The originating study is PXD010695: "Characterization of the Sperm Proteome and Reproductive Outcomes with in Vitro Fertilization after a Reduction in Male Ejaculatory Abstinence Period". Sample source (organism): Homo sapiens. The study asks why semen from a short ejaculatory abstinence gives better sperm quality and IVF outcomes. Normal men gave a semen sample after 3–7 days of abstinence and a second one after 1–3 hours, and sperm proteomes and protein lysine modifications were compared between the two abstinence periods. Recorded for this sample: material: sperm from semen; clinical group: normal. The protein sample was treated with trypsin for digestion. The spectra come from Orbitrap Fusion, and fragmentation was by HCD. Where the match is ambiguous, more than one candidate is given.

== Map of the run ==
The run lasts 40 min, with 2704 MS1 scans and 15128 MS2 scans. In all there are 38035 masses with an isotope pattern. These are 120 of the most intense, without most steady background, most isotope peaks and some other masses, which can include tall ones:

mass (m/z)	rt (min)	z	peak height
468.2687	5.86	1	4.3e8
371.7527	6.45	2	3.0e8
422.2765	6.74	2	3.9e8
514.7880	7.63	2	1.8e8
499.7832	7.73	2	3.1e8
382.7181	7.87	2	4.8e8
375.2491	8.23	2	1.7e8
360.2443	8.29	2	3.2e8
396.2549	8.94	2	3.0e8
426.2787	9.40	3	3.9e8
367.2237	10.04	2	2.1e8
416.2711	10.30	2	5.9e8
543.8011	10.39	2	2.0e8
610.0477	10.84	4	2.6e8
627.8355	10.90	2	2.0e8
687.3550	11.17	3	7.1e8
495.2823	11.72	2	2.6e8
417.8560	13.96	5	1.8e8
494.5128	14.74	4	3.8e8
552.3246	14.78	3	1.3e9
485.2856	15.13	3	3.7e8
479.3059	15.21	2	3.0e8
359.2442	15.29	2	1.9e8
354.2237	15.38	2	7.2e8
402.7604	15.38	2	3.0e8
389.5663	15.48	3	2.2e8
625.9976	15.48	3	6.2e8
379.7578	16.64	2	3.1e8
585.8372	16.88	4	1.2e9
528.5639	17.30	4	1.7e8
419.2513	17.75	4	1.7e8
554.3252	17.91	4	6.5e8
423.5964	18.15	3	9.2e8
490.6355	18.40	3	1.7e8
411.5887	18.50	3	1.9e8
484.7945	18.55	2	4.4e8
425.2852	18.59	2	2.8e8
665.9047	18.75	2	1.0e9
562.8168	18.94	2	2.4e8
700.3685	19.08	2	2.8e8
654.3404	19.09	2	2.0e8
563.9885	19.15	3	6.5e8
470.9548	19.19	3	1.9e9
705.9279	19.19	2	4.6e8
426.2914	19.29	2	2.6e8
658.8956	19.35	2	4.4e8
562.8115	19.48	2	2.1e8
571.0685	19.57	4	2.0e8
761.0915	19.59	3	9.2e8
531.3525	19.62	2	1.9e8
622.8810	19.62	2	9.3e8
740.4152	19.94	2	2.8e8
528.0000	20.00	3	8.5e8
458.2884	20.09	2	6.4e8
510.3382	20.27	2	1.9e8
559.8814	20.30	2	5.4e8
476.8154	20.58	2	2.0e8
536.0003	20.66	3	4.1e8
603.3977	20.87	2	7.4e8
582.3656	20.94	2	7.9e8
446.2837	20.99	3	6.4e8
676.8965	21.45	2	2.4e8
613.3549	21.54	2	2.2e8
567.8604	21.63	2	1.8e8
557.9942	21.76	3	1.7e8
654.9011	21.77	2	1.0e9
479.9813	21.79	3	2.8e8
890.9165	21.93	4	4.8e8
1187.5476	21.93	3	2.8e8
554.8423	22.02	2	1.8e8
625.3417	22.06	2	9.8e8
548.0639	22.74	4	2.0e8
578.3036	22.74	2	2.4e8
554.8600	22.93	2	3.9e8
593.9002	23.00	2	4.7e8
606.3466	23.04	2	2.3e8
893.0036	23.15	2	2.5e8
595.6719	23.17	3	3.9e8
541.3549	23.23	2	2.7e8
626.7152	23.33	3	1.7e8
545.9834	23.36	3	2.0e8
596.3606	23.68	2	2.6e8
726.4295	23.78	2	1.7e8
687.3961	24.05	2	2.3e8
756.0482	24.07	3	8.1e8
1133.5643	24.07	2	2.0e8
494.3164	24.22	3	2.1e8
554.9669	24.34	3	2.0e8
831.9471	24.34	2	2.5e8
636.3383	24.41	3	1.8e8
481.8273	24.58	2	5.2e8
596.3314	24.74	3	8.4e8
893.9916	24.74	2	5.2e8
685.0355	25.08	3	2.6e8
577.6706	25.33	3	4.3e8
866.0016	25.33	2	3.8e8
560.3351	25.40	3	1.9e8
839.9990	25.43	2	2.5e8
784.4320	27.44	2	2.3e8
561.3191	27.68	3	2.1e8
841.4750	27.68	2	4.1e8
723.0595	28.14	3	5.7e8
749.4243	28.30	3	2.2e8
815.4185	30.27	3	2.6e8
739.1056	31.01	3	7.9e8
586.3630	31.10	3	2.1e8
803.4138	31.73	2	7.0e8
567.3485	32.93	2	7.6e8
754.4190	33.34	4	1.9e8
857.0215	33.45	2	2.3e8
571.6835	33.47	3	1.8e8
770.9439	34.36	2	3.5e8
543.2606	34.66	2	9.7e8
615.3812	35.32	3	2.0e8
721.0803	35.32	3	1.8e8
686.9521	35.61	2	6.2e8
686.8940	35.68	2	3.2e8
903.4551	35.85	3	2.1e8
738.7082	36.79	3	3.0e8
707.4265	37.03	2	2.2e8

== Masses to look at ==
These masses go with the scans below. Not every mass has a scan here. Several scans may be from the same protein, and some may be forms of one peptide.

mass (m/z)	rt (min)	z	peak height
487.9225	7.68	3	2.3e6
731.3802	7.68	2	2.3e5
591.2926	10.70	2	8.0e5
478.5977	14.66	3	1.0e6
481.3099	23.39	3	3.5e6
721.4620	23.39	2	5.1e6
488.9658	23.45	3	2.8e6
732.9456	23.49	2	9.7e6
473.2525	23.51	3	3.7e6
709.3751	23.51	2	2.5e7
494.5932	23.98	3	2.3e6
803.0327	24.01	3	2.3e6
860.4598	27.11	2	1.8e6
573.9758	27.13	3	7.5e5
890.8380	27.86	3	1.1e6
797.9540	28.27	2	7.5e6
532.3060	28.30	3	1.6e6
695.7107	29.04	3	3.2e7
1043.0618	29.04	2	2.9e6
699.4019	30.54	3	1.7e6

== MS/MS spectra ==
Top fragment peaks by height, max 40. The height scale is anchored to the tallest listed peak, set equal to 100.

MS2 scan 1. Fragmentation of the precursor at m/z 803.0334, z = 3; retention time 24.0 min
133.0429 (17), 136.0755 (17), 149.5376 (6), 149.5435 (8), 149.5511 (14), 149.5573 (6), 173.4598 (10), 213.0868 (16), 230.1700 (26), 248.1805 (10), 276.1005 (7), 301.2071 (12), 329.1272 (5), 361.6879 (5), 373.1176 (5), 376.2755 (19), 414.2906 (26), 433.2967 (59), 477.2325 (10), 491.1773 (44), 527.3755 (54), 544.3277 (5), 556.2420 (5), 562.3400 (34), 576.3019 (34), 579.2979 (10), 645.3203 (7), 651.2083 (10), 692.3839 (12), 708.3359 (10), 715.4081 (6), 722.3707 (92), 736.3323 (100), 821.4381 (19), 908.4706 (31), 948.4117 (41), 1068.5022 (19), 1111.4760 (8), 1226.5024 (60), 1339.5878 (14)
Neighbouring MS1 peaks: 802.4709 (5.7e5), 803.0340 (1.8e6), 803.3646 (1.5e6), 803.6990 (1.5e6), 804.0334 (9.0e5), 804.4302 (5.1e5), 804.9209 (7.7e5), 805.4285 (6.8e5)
Matches:
1. [TMT6plex]-C[Carbamidomethyl]SVC[Carbamidomethyl]PDYDLC[Carbamidomethyl]SVC[Carbamidomethyl]EGK[TMT6plex]	very high
Annotation: 133.04 is immonium C(cam), 136.08 is immonium Y, 213.09 is int. PD, 230.17 is intact tag, 361.69 is y_4^2+, 373.12 is int. C[Carbamidomethyl]PD, 376.28 is y_1, 433.30 is y_2, 477.23 is b_2, 491.18 is int. PDYD, 544.33 is y_3-H2O, 562.34 is y_3, 576.30 is b_3, 708.34 is a_4, 722.37 is y_4, 736.33 is b_4, 821.44 is y_5, 908.47 is y_6, 948.41 is b_6, 1068.50 is y_7, 1111.48 is b_7, 1226.50 is b_8, 1339.59 is b_9

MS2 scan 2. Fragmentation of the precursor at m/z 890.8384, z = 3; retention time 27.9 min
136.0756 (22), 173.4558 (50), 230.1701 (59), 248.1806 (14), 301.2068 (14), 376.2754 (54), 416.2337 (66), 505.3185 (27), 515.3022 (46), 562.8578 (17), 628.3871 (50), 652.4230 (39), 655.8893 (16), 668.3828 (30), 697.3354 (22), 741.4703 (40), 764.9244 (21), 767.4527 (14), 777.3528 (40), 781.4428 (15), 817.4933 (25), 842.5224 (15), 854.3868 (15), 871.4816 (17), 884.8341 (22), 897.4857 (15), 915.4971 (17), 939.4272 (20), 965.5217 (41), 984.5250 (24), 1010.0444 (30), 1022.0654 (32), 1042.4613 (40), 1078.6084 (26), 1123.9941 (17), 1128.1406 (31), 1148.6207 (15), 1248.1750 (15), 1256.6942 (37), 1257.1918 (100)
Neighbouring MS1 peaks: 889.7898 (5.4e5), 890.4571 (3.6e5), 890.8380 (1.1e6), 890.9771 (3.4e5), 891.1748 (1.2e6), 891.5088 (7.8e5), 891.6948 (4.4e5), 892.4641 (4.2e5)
Matches:
1. [TMT6plex]-ADVIITSGGVSMGEK[TMT6plex]DYLK[TMT6plex]	very high
Annotation: 136.08 is immonium Y, 230.17 is intact tag, 301.21 is b_1, 376.28 is y_1, 416.23 is b_2, 515.30 is b_3, 562.86 is y_5^2+, 628.39 is b_4, 652.42 is y_3, 655.89 is y_7^2+, 741.47 is b_5, 764.92 is y_9^2+, 767.45 is y_4, 842.52 is b_6, 871.48 is y_12^2+, 884.83 is p-H2O^3+, 965.52 is y_14^2+, 1010.04 is b_16^2+, 1022.07 is y_15^2+, 1078.61 is y_16^2+, 1128.14 is y_17^2+

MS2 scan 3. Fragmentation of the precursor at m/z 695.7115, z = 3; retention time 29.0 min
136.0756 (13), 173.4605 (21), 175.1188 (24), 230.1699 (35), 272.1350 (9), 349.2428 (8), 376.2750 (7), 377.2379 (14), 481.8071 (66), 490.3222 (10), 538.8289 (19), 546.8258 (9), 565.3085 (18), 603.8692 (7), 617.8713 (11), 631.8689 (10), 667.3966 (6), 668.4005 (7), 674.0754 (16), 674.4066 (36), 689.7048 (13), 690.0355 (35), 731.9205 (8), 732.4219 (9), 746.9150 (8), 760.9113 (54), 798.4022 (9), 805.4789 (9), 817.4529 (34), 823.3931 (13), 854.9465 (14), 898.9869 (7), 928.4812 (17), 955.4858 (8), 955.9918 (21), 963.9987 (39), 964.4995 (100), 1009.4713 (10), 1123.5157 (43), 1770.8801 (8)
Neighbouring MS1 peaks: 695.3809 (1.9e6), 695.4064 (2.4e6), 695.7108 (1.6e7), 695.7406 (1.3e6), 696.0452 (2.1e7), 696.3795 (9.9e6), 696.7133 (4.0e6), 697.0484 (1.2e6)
Matches:
1. [TMT6plex]-FIK[TMT6plex]DNWEELYNR	very high
Annotation: 136.08 is immonium Y, 175.12 is y_1, 230.17 is intact tag, 272.14 is y_2-NH3, 349.24 is a_1, 377.24 is b_1, 481.81 is b_4^2+, 490.32 is b_2, 538.83 is b_5^2+, 565.31 is y_4, 631.87 is b_6^2+, 689.70 is p-H2O^3+, 690.04 is p-NH3^3+, 760.91 is b_8^2+, 798.40 is y_10^2+, 817.45 is b_9^2+, 823.39 is y_6, 854.95 is y_11^2+, 898.99 is b_10^2+, 1009.47 is y_7, 1123.52 is y_8

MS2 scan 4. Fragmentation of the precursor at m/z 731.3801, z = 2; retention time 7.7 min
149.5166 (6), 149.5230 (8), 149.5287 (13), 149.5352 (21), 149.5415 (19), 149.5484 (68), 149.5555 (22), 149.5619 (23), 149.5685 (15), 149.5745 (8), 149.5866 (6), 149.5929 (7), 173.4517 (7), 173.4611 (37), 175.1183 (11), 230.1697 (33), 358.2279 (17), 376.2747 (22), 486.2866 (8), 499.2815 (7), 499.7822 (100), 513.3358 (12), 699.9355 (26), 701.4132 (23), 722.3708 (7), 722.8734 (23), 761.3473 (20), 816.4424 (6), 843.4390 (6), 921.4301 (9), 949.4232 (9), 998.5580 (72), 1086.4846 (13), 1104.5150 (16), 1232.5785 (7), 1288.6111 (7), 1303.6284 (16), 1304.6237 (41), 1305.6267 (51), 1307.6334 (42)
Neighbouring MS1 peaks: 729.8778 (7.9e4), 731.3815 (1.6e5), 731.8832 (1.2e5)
Matches:
1. [TMT6plex]-QQC[Carbamidomethyl]DTSHK[TMT6plex]	very high
Annotation: 230.17 is intact tag, 358.23 is b_1, 376.27 is y_1, 486.29 is b_2, 513.34 is y_2, 701.41 is y_4, 722.37 is p-H2O^2+, 722.87 is p-NH3^2+, 761.35 is b_4, 816.44 is y_5, 921.43 is a_6, 949.42 is b_6, 1086.48 is b_7

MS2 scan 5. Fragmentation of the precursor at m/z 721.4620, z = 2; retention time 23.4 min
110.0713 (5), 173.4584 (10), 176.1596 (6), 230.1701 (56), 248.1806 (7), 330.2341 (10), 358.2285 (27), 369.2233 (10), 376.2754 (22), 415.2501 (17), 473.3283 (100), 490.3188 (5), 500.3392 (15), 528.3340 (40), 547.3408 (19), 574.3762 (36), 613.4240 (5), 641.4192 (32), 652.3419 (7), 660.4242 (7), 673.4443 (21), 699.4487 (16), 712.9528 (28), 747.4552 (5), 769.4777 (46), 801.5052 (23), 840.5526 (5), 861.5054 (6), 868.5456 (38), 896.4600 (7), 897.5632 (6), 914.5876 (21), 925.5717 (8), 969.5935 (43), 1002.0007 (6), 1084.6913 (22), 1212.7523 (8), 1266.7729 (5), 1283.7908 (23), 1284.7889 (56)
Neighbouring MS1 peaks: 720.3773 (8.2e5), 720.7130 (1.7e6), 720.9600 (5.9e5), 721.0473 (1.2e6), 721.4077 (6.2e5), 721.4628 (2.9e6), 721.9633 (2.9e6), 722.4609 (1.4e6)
Matches:
1. [TMT6plex]-QGLLQVTPK[TMT6plex]	very high
Annotation: 230.17 is intact tag, 330.23 is a_1, 358.23 is b_1, 376.28 is y_1, 415.25 is b_2, 473.33 is y_2, 500.34 is a_3, 528.33 is b_3, 574.38 is y_3, 613.42 is a_4, 641.42 is b_4, 673.44 is y_4, 712.95 is p-NH3^2+, 769.48 is b_5, 801.51 is y_5, 840.55 is a_6, 868.55 is b_6, 897.56 is y_6-NH3, 914.59 is y_6, 969.59 is b_7, 1084.69 is y_8

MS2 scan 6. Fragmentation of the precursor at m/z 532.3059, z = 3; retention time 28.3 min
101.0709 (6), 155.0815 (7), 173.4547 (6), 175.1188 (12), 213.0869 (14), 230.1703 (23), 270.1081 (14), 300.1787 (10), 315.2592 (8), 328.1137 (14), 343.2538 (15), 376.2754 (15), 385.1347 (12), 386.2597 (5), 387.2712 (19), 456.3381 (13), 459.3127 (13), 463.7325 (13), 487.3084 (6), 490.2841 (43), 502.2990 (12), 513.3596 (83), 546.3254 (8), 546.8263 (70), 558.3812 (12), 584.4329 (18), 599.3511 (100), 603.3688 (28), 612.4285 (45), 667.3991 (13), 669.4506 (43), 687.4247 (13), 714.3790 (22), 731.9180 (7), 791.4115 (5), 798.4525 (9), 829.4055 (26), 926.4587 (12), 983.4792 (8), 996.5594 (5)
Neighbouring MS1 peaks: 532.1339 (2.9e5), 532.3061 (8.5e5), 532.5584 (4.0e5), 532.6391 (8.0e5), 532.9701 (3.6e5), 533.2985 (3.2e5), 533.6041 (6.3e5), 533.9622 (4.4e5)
Matches:
1. [TMT6plex]-ILGVGPDDPDLVR	very high
Annotation: 155.08 is int. GP, 175.12 is y_1, 213.09 is int. PD, 230.17 is intact tag, 270.11 is int. GPD, 300.18 is y_5^2+, 315.26 is a_1, 328.11 is int. PDD, 343.25 is b_1, 385.13 is int. GPDD, 387.27 is y_3, 456.34 is b_2, 463.73 is y_8^2+, 502.30 is y_4, 513.36 is b_3, 584.43 is a_4, 599.35 is y_5, 612.43 is b_4, 669.45 is b_5, 714.38 is y_6, 829.41 is y_7, 926.46 is y_8, 983.48 is y_9, 996.56 is b_8

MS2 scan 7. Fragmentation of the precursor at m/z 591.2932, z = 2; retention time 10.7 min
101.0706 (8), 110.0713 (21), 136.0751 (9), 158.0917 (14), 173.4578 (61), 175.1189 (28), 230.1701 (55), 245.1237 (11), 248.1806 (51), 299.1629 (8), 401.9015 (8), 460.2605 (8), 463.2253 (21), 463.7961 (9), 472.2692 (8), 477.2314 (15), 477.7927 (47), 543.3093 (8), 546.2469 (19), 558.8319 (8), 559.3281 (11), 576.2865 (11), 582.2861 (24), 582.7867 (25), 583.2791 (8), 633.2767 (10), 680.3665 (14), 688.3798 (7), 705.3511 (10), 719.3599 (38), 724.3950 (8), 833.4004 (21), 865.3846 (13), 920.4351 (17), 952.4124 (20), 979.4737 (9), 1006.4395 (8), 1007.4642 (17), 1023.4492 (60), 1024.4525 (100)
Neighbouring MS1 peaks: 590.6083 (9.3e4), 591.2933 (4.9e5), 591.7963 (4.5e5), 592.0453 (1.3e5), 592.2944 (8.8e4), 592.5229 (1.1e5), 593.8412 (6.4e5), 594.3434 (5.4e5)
Matches:
1. [TMT6plex]-SC[Carbamidomethyl]LENSSR	very high
Annotation: 158.09 is y_1-NH3, 175.12 is y_1, 230.17 is intact tag, 245.12 is y_2-NH3, 463.23 is y_4, 477.23 is b_2, 582.29 is p-H2O^2+, 582.79 is p-H2O^2+ iso1, 705.35 is y_6, 719.36 is b_4, 833.40 is b_5, 865.38 is y_7, 920.44 is b_6, 979.47 is a_7, 1007.46 is b_7

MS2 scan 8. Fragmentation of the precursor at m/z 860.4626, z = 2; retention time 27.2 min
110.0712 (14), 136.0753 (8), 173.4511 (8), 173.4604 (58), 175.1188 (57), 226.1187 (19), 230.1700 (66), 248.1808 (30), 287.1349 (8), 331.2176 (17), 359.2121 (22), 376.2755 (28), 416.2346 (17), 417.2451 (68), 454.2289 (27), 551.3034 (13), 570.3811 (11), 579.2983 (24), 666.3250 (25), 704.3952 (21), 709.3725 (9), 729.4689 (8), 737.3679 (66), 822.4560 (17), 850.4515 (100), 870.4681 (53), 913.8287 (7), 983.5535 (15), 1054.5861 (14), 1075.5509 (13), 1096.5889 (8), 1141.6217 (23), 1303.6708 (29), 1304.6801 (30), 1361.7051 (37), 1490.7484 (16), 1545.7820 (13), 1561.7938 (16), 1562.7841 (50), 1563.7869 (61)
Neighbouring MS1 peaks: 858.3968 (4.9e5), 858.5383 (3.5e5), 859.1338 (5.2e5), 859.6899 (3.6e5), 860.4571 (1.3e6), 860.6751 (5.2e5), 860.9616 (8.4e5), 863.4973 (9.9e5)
Matches:
1. [TMT6plex]-EGYSALPQLDIER	very high
Annotation: 136.08 is immonium Y, 175.12 is y_1, 226.12 is int. PQ, 230.17 is intact tag, 287.13 is y_2-NH3, 331.22 is a_1, 359.21 is b_1, 416.23 is b_2, 417.25 is y_3, 454.23 is int. PQLD, 551.30 is a_3, 579.30 is b_3, 666.33 is b_4, 709.37 is a_5, 737.37 is b_5, 822.46 is a_6, 850.45 is b_6, 870.47 is y_7, 983.55 is y_8, 1054.59 is y_9, 1075.55 is b_8, 1141.62 is y_10, 1303.67 is b_10, 1304.68 is y_11, 1361.71 is y_12

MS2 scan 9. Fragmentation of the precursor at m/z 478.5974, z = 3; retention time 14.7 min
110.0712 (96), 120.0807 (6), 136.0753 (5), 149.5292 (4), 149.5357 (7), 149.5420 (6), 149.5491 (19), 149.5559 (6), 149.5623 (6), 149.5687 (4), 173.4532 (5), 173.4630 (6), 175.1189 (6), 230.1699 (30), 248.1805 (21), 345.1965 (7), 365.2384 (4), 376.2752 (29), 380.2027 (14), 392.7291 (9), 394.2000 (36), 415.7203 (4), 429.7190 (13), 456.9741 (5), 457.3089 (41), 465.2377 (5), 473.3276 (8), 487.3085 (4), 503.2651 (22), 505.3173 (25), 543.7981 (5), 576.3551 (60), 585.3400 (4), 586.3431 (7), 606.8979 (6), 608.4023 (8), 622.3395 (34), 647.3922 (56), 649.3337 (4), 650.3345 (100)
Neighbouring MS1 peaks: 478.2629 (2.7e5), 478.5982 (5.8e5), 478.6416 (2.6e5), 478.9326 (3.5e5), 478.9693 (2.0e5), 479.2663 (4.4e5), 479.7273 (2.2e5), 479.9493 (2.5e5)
Matches:
1. [TMT6plex]-DTGFHAAEK[TMT6plex]	very high
Annotation: 110.07 is immonium H, 120.08 is immonium F, 230.17 is intact tag, 345.20 is b_1, 376.28 is y_1, 392.73 is y_5^2+, 394.20 is b_5^2+, 429.72 is b_6^2+, 465.24 is b_7^2+, 487.31 is y_2-H2O, 503.27 is b_3, 505.32 is y_2, 576.36 is y_3, 622.34 is a_4, 647.39 is y_4, 650.33 is b_4

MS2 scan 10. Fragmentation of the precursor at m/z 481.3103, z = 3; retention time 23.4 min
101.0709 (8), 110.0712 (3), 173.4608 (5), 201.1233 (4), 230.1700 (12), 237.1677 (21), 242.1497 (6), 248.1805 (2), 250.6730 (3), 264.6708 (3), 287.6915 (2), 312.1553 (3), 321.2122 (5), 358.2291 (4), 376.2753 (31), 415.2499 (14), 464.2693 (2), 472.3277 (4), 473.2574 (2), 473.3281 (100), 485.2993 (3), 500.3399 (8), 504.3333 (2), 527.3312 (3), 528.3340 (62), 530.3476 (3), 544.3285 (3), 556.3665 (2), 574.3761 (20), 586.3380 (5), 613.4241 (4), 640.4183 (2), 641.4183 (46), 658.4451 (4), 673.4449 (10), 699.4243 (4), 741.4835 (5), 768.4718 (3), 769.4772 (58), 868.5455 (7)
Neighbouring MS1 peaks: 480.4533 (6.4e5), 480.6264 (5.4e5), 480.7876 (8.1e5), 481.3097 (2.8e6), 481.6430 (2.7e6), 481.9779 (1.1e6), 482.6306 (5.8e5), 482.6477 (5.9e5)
Same neutral mass as scan 5, in a different charge state and at about the same time. The peaks in common include that scan's b_3, b_4, b_5, b_6, y_1, y_2, y_3 and y_4.
Matches:
1. [TMT6plex]-QGLLQVTPK[TMT6plex]	very high
Annotation: 101.07 is immonium Q, 201.12 is int. VT, 230.17 is intact tag, 237.17 is y_2^2+, 242.15 is int. LQ, 287.69 is y_3^2+, 358.23 is b_1, 376.28 is y_1, 415.25 is b_2, 473.33 is y_2, 500.34 is a_3, 528.33 is b_3, 556.37 is y_3-H2O, 574.38 is y_3, 613.42 is a_4, 641.42 is b_4, 673.44 is y_4, 741.48 is a_5, 769.48 is b_5, 868.55 is b_6

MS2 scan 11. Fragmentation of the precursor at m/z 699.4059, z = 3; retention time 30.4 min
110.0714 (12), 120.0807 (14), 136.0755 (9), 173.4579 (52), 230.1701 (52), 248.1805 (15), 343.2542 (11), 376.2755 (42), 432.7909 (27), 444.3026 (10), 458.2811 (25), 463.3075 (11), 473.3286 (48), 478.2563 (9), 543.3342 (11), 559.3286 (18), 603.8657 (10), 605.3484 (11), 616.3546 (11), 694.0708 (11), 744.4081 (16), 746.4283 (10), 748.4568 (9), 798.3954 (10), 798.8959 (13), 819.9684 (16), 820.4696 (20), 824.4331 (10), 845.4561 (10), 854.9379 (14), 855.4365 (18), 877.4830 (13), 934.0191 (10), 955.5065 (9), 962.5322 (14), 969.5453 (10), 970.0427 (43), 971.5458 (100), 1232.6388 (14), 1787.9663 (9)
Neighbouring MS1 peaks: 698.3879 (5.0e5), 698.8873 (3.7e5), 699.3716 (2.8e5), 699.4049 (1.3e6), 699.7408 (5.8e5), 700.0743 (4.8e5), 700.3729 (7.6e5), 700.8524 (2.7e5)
Matches:
1. [TMT6plex]-IDFVGELNDK[TMT6plex]MK[TMT6plex]	very high
Annotation: 120.08 is immonium F, 230.17 is intact tag, 343.25 is b_1, 376.28 is y_1, 432.79 is y_3^2+, 458.28 is b_2, 603.87 is y_6^2+, 605.35 is b_3, 746.43 is y_9^2+, 819.97 is y_10^2+, 820.47 is y_10^2+ iso1, 877.48 is y_11^2+, 1232.64 is b_9

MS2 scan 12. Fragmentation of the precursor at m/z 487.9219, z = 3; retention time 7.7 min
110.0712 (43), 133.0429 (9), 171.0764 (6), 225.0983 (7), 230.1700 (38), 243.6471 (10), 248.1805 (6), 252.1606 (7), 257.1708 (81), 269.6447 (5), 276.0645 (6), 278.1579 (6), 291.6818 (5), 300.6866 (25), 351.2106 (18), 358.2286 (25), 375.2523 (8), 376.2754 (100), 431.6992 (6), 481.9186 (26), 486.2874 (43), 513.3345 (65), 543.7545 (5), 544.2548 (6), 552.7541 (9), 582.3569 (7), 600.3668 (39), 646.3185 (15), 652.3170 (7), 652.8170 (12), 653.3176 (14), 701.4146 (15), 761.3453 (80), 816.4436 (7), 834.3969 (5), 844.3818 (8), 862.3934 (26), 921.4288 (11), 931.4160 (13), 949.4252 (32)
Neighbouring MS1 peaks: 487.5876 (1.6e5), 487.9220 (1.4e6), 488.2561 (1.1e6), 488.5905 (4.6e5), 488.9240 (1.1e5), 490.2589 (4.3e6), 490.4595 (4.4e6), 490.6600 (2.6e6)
Same neutral mass as scan 4, in a different charge state and at about the same time. The peaks in common include scan 4's b_1, b_2, b_4, b_6, y_1, y_2, y_4 and y_5.
Matches:
1. [TMT6plex]-QQC[Carbamidomethyl]DTSHK[TMT6plex]	very high
Annotation: 110.07 is immonium H, 133.04 is immonium C(cam), 225.10 is int. SH, 230.17 is intact tag, 257.17 is y_2^2+, 276.06 is int. C[Carbamidomethyl]D, 291.68 is y_3-H2O^2+, 300.69 is y_3^2+, 351.21 is y_4^2+, 358.23 is b_1, 376.28 is y_1, 481.92 is p-H2O^3+, 486.29 is b_2, 513.33 is y_2, 544.25 is y_7-NH3^2+, 582.36 is y_3-H2O, 600.37 is y_3, 646.32 is b_3, 701.41 is y_4, 761.35 is b_4, 816.44 is y_5, 834.40 is a_5, 844.38 is b_5-H2O, 862.39 is b_5, 921.43 is a_6, 931.42 is b_6-H2O, 949.43 is b_6

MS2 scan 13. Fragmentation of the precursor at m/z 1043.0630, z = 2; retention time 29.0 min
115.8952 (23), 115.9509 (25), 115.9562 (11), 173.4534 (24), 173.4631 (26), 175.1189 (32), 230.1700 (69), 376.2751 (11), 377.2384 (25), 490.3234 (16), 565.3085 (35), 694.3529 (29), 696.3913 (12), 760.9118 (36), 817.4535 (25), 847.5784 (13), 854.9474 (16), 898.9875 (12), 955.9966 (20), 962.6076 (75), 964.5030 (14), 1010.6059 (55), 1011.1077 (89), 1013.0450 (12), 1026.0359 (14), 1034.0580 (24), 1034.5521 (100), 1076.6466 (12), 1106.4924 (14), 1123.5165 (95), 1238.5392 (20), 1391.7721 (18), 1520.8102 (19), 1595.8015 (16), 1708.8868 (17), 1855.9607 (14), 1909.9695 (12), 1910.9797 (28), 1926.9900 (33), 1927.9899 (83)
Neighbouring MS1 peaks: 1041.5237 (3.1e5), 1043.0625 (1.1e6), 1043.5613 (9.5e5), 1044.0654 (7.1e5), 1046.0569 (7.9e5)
Same neutral mass as scan 3, at another charge and at about the same time. Shared peaks include that scan's b_2, b_8^2+, b_9^2+, b_10^2+, y_1, y_4, y_8 and y_11^2+.
Matches:
1. [TMT6plex]-FIK[TMT6plex]DNWEELYNR	very high
Annotation: 175.12 is y_1, 230.17 is intact tag, 377.24 is b_1, 490.32 is b_2, 565.31 is y_4, 694.35 is y_5, 696.39 is b_7^2+, 760.91 is b_8^2+, 817.45 is b_9^2+, 847.58 is b_3, 854.95 is y_11^2+, 898.99 is b_10^2+, 962.61 is b_4, 1034.06 is p-H2O^2+, 1034.55 is p-NH3^2+, 1076.65 is b_5, 1106.49 is y_8-NH3, 1123.52 is y_8, 1238.54 is y_9, 1391.77 is b_7, 1520.81 is b_8, 1595.80 is y_10, 1708.89 is y_11

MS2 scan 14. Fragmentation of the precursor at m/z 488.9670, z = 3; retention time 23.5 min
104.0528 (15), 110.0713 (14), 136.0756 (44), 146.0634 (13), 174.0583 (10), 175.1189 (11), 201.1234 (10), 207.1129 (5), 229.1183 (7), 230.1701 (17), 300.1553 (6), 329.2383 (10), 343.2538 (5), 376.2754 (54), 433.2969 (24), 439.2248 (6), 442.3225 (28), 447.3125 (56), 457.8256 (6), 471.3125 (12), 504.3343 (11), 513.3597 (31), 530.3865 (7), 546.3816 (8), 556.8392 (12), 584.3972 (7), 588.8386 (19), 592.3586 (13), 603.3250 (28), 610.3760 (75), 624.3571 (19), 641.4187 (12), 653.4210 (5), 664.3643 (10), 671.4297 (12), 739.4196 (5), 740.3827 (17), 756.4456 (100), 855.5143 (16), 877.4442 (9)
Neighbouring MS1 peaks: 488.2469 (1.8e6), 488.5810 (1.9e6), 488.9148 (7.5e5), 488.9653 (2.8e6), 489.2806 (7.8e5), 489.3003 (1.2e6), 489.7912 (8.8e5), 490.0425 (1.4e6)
Matches:
1. [TMT6plex]-VLAQDVYAK[TMT6plex]	very high
Annotation: 136.08 is immonium Y, 230.17 is intact tag, 329.24 is b_1, 376.28 is y_1, 442.32 is b_2, 447.31 is y_2, 513.36 is b_3, 610.38 is y_3, 641.42 is b_4, 739.42 is b_5-NH3, 756.45 is b_5, 855.51 is b_6

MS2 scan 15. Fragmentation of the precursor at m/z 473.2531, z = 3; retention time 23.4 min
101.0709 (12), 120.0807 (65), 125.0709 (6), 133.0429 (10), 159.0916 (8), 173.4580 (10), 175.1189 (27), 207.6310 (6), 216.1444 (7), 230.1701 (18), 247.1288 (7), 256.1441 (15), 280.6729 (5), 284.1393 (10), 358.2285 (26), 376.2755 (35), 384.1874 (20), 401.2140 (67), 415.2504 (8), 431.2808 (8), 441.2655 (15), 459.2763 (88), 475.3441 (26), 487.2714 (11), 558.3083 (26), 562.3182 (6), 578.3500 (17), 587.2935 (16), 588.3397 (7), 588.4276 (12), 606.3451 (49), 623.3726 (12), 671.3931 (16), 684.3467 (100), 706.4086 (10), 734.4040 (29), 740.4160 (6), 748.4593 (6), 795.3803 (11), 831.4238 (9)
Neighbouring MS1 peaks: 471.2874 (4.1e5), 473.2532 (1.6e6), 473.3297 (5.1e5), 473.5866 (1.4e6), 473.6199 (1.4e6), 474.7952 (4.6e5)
Matches:
1. [TMT6plex]-QTFQPWPER	very high
Annotation: 101.07 is immonium Q, 120.08 is immonium F, 159.09 is immonium W, 175.12 is y_1, 230.17 is intact tag, 256.14 is int. PW-CO, 284.14 is int. PW, 358.23 is b_1, 384.19 is y_3-NH3, 401.21 is y_3, 431.28 is a_2, 441.27 is b_2-H2O, 459.28 is b_2, 578.35 is a_3, 587.29 is y_4, 588.34 is b_3-H2O, 606.35 is b_3, 684.35 is y_5, 706.41 is a_4, 734.40 is b_4, 795.38 is y_6-NH3

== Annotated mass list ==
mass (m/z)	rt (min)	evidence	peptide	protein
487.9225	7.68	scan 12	[TMT6plex]-QQC[Carbamidomethyl]DTSHK[TMT6plex]	ACRBP
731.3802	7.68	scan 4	[TMT6plex]-QQC[Carbamidomethyl]DTSHK[TMT6plex]	ACRBP
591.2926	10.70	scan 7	[TMT6plex]-SC[Carbamidomethyl]LENSSR	POLR2B
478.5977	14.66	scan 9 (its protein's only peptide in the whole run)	[TMT6plex]-DTGFHAAEK[TMT6plex]	FAM161A (rests on one peptide)
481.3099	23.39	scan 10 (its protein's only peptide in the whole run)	[TMT6plex]-QGLLQVTPK[TMT6plex]	SLC26A3 (rests on one peptide)
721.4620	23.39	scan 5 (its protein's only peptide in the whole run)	[TMT6plex]-QGLLQVTPK[TMT6plex]	SLC26A3 (rests on one peptide)
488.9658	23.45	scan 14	[TMT6plex]-VLAQDVYAK[TMT6plex]	GPHN
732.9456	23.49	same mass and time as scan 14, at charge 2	[TMT6plex]-VLAQDVYAK[TMT6plex]	GPHN
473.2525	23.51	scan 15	[TMT6plex]-QTFQPWPER	ACRBP
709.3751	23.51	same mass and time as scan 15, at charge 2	[TMT6plex]-QTFQPWPER	ACRBP
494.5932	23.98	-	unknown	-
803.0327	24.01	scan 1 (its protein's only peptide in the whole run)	[TMT6plex]-C[Carbamidomethyl]SVC[Carbamidomethyl]PDYDLC[Carbamidomethyl]SVC[Carbamidomethyl]EGK[TMT6plex]	SQSTM1 (rests on one peptide)
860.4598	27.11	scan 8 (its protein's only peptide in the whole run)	[TMT6plex]-EGYSALPQLDIER	SARS2 (rests on one peptide)
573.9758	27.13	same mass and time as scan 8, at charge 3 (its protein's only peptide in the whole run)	[TMT6plex]-EGYSALPQLDIER	SARS2 (rests on one peptide)
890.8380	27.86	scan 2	[TMT6plex]-ADVIITSGGVSMGEK[TMT6plex]DYLK[TMT6plex]	GPHN
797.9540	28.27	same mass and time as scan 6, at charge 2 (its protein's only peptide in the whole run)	[TMT6plex]-ILGVGPDDPDLVR	LSS (rests on one peptide)
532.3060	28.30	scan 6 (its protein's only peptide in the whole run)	[TMT6plex]-ILGVGPDDPDLVR	LSS (rests on one peptide)
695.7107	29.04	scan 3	[TMT6plex]-FIK[TMT6plex]DNWEELYNR	NPEPPS
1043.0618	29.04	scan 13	[TMT6plex]-FIK[TMT6plex]DNWEELYNR	NPEPPS
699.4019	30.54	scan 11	[TMT6plex]-IDFVGELNDK[TMT6plex]MK[TMT6plex]	NPEPPS (or a close relative)

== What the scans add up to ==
- Scans 2 and 14: 2 peptides of Gephyrin (GPHN, Q9NQX3). These scans cover residues 354-362 and 565-583 of its 736 residues.
- Scans 3, 11 and 13: 2 peptides of Puromycin-sensitive aminopeptidase (NPEPPS, P55786). These scans cover residues 146-157 and 830-841 of its 919 residues. 1 of the peptides could also come from a close relative.
- Scans 4, 12 and 15: 2 peptides of Acrosin-binding protein (ACRBP, Q8NEB7). These scans cover residues 163-171 and 394-401 of its 543 residues.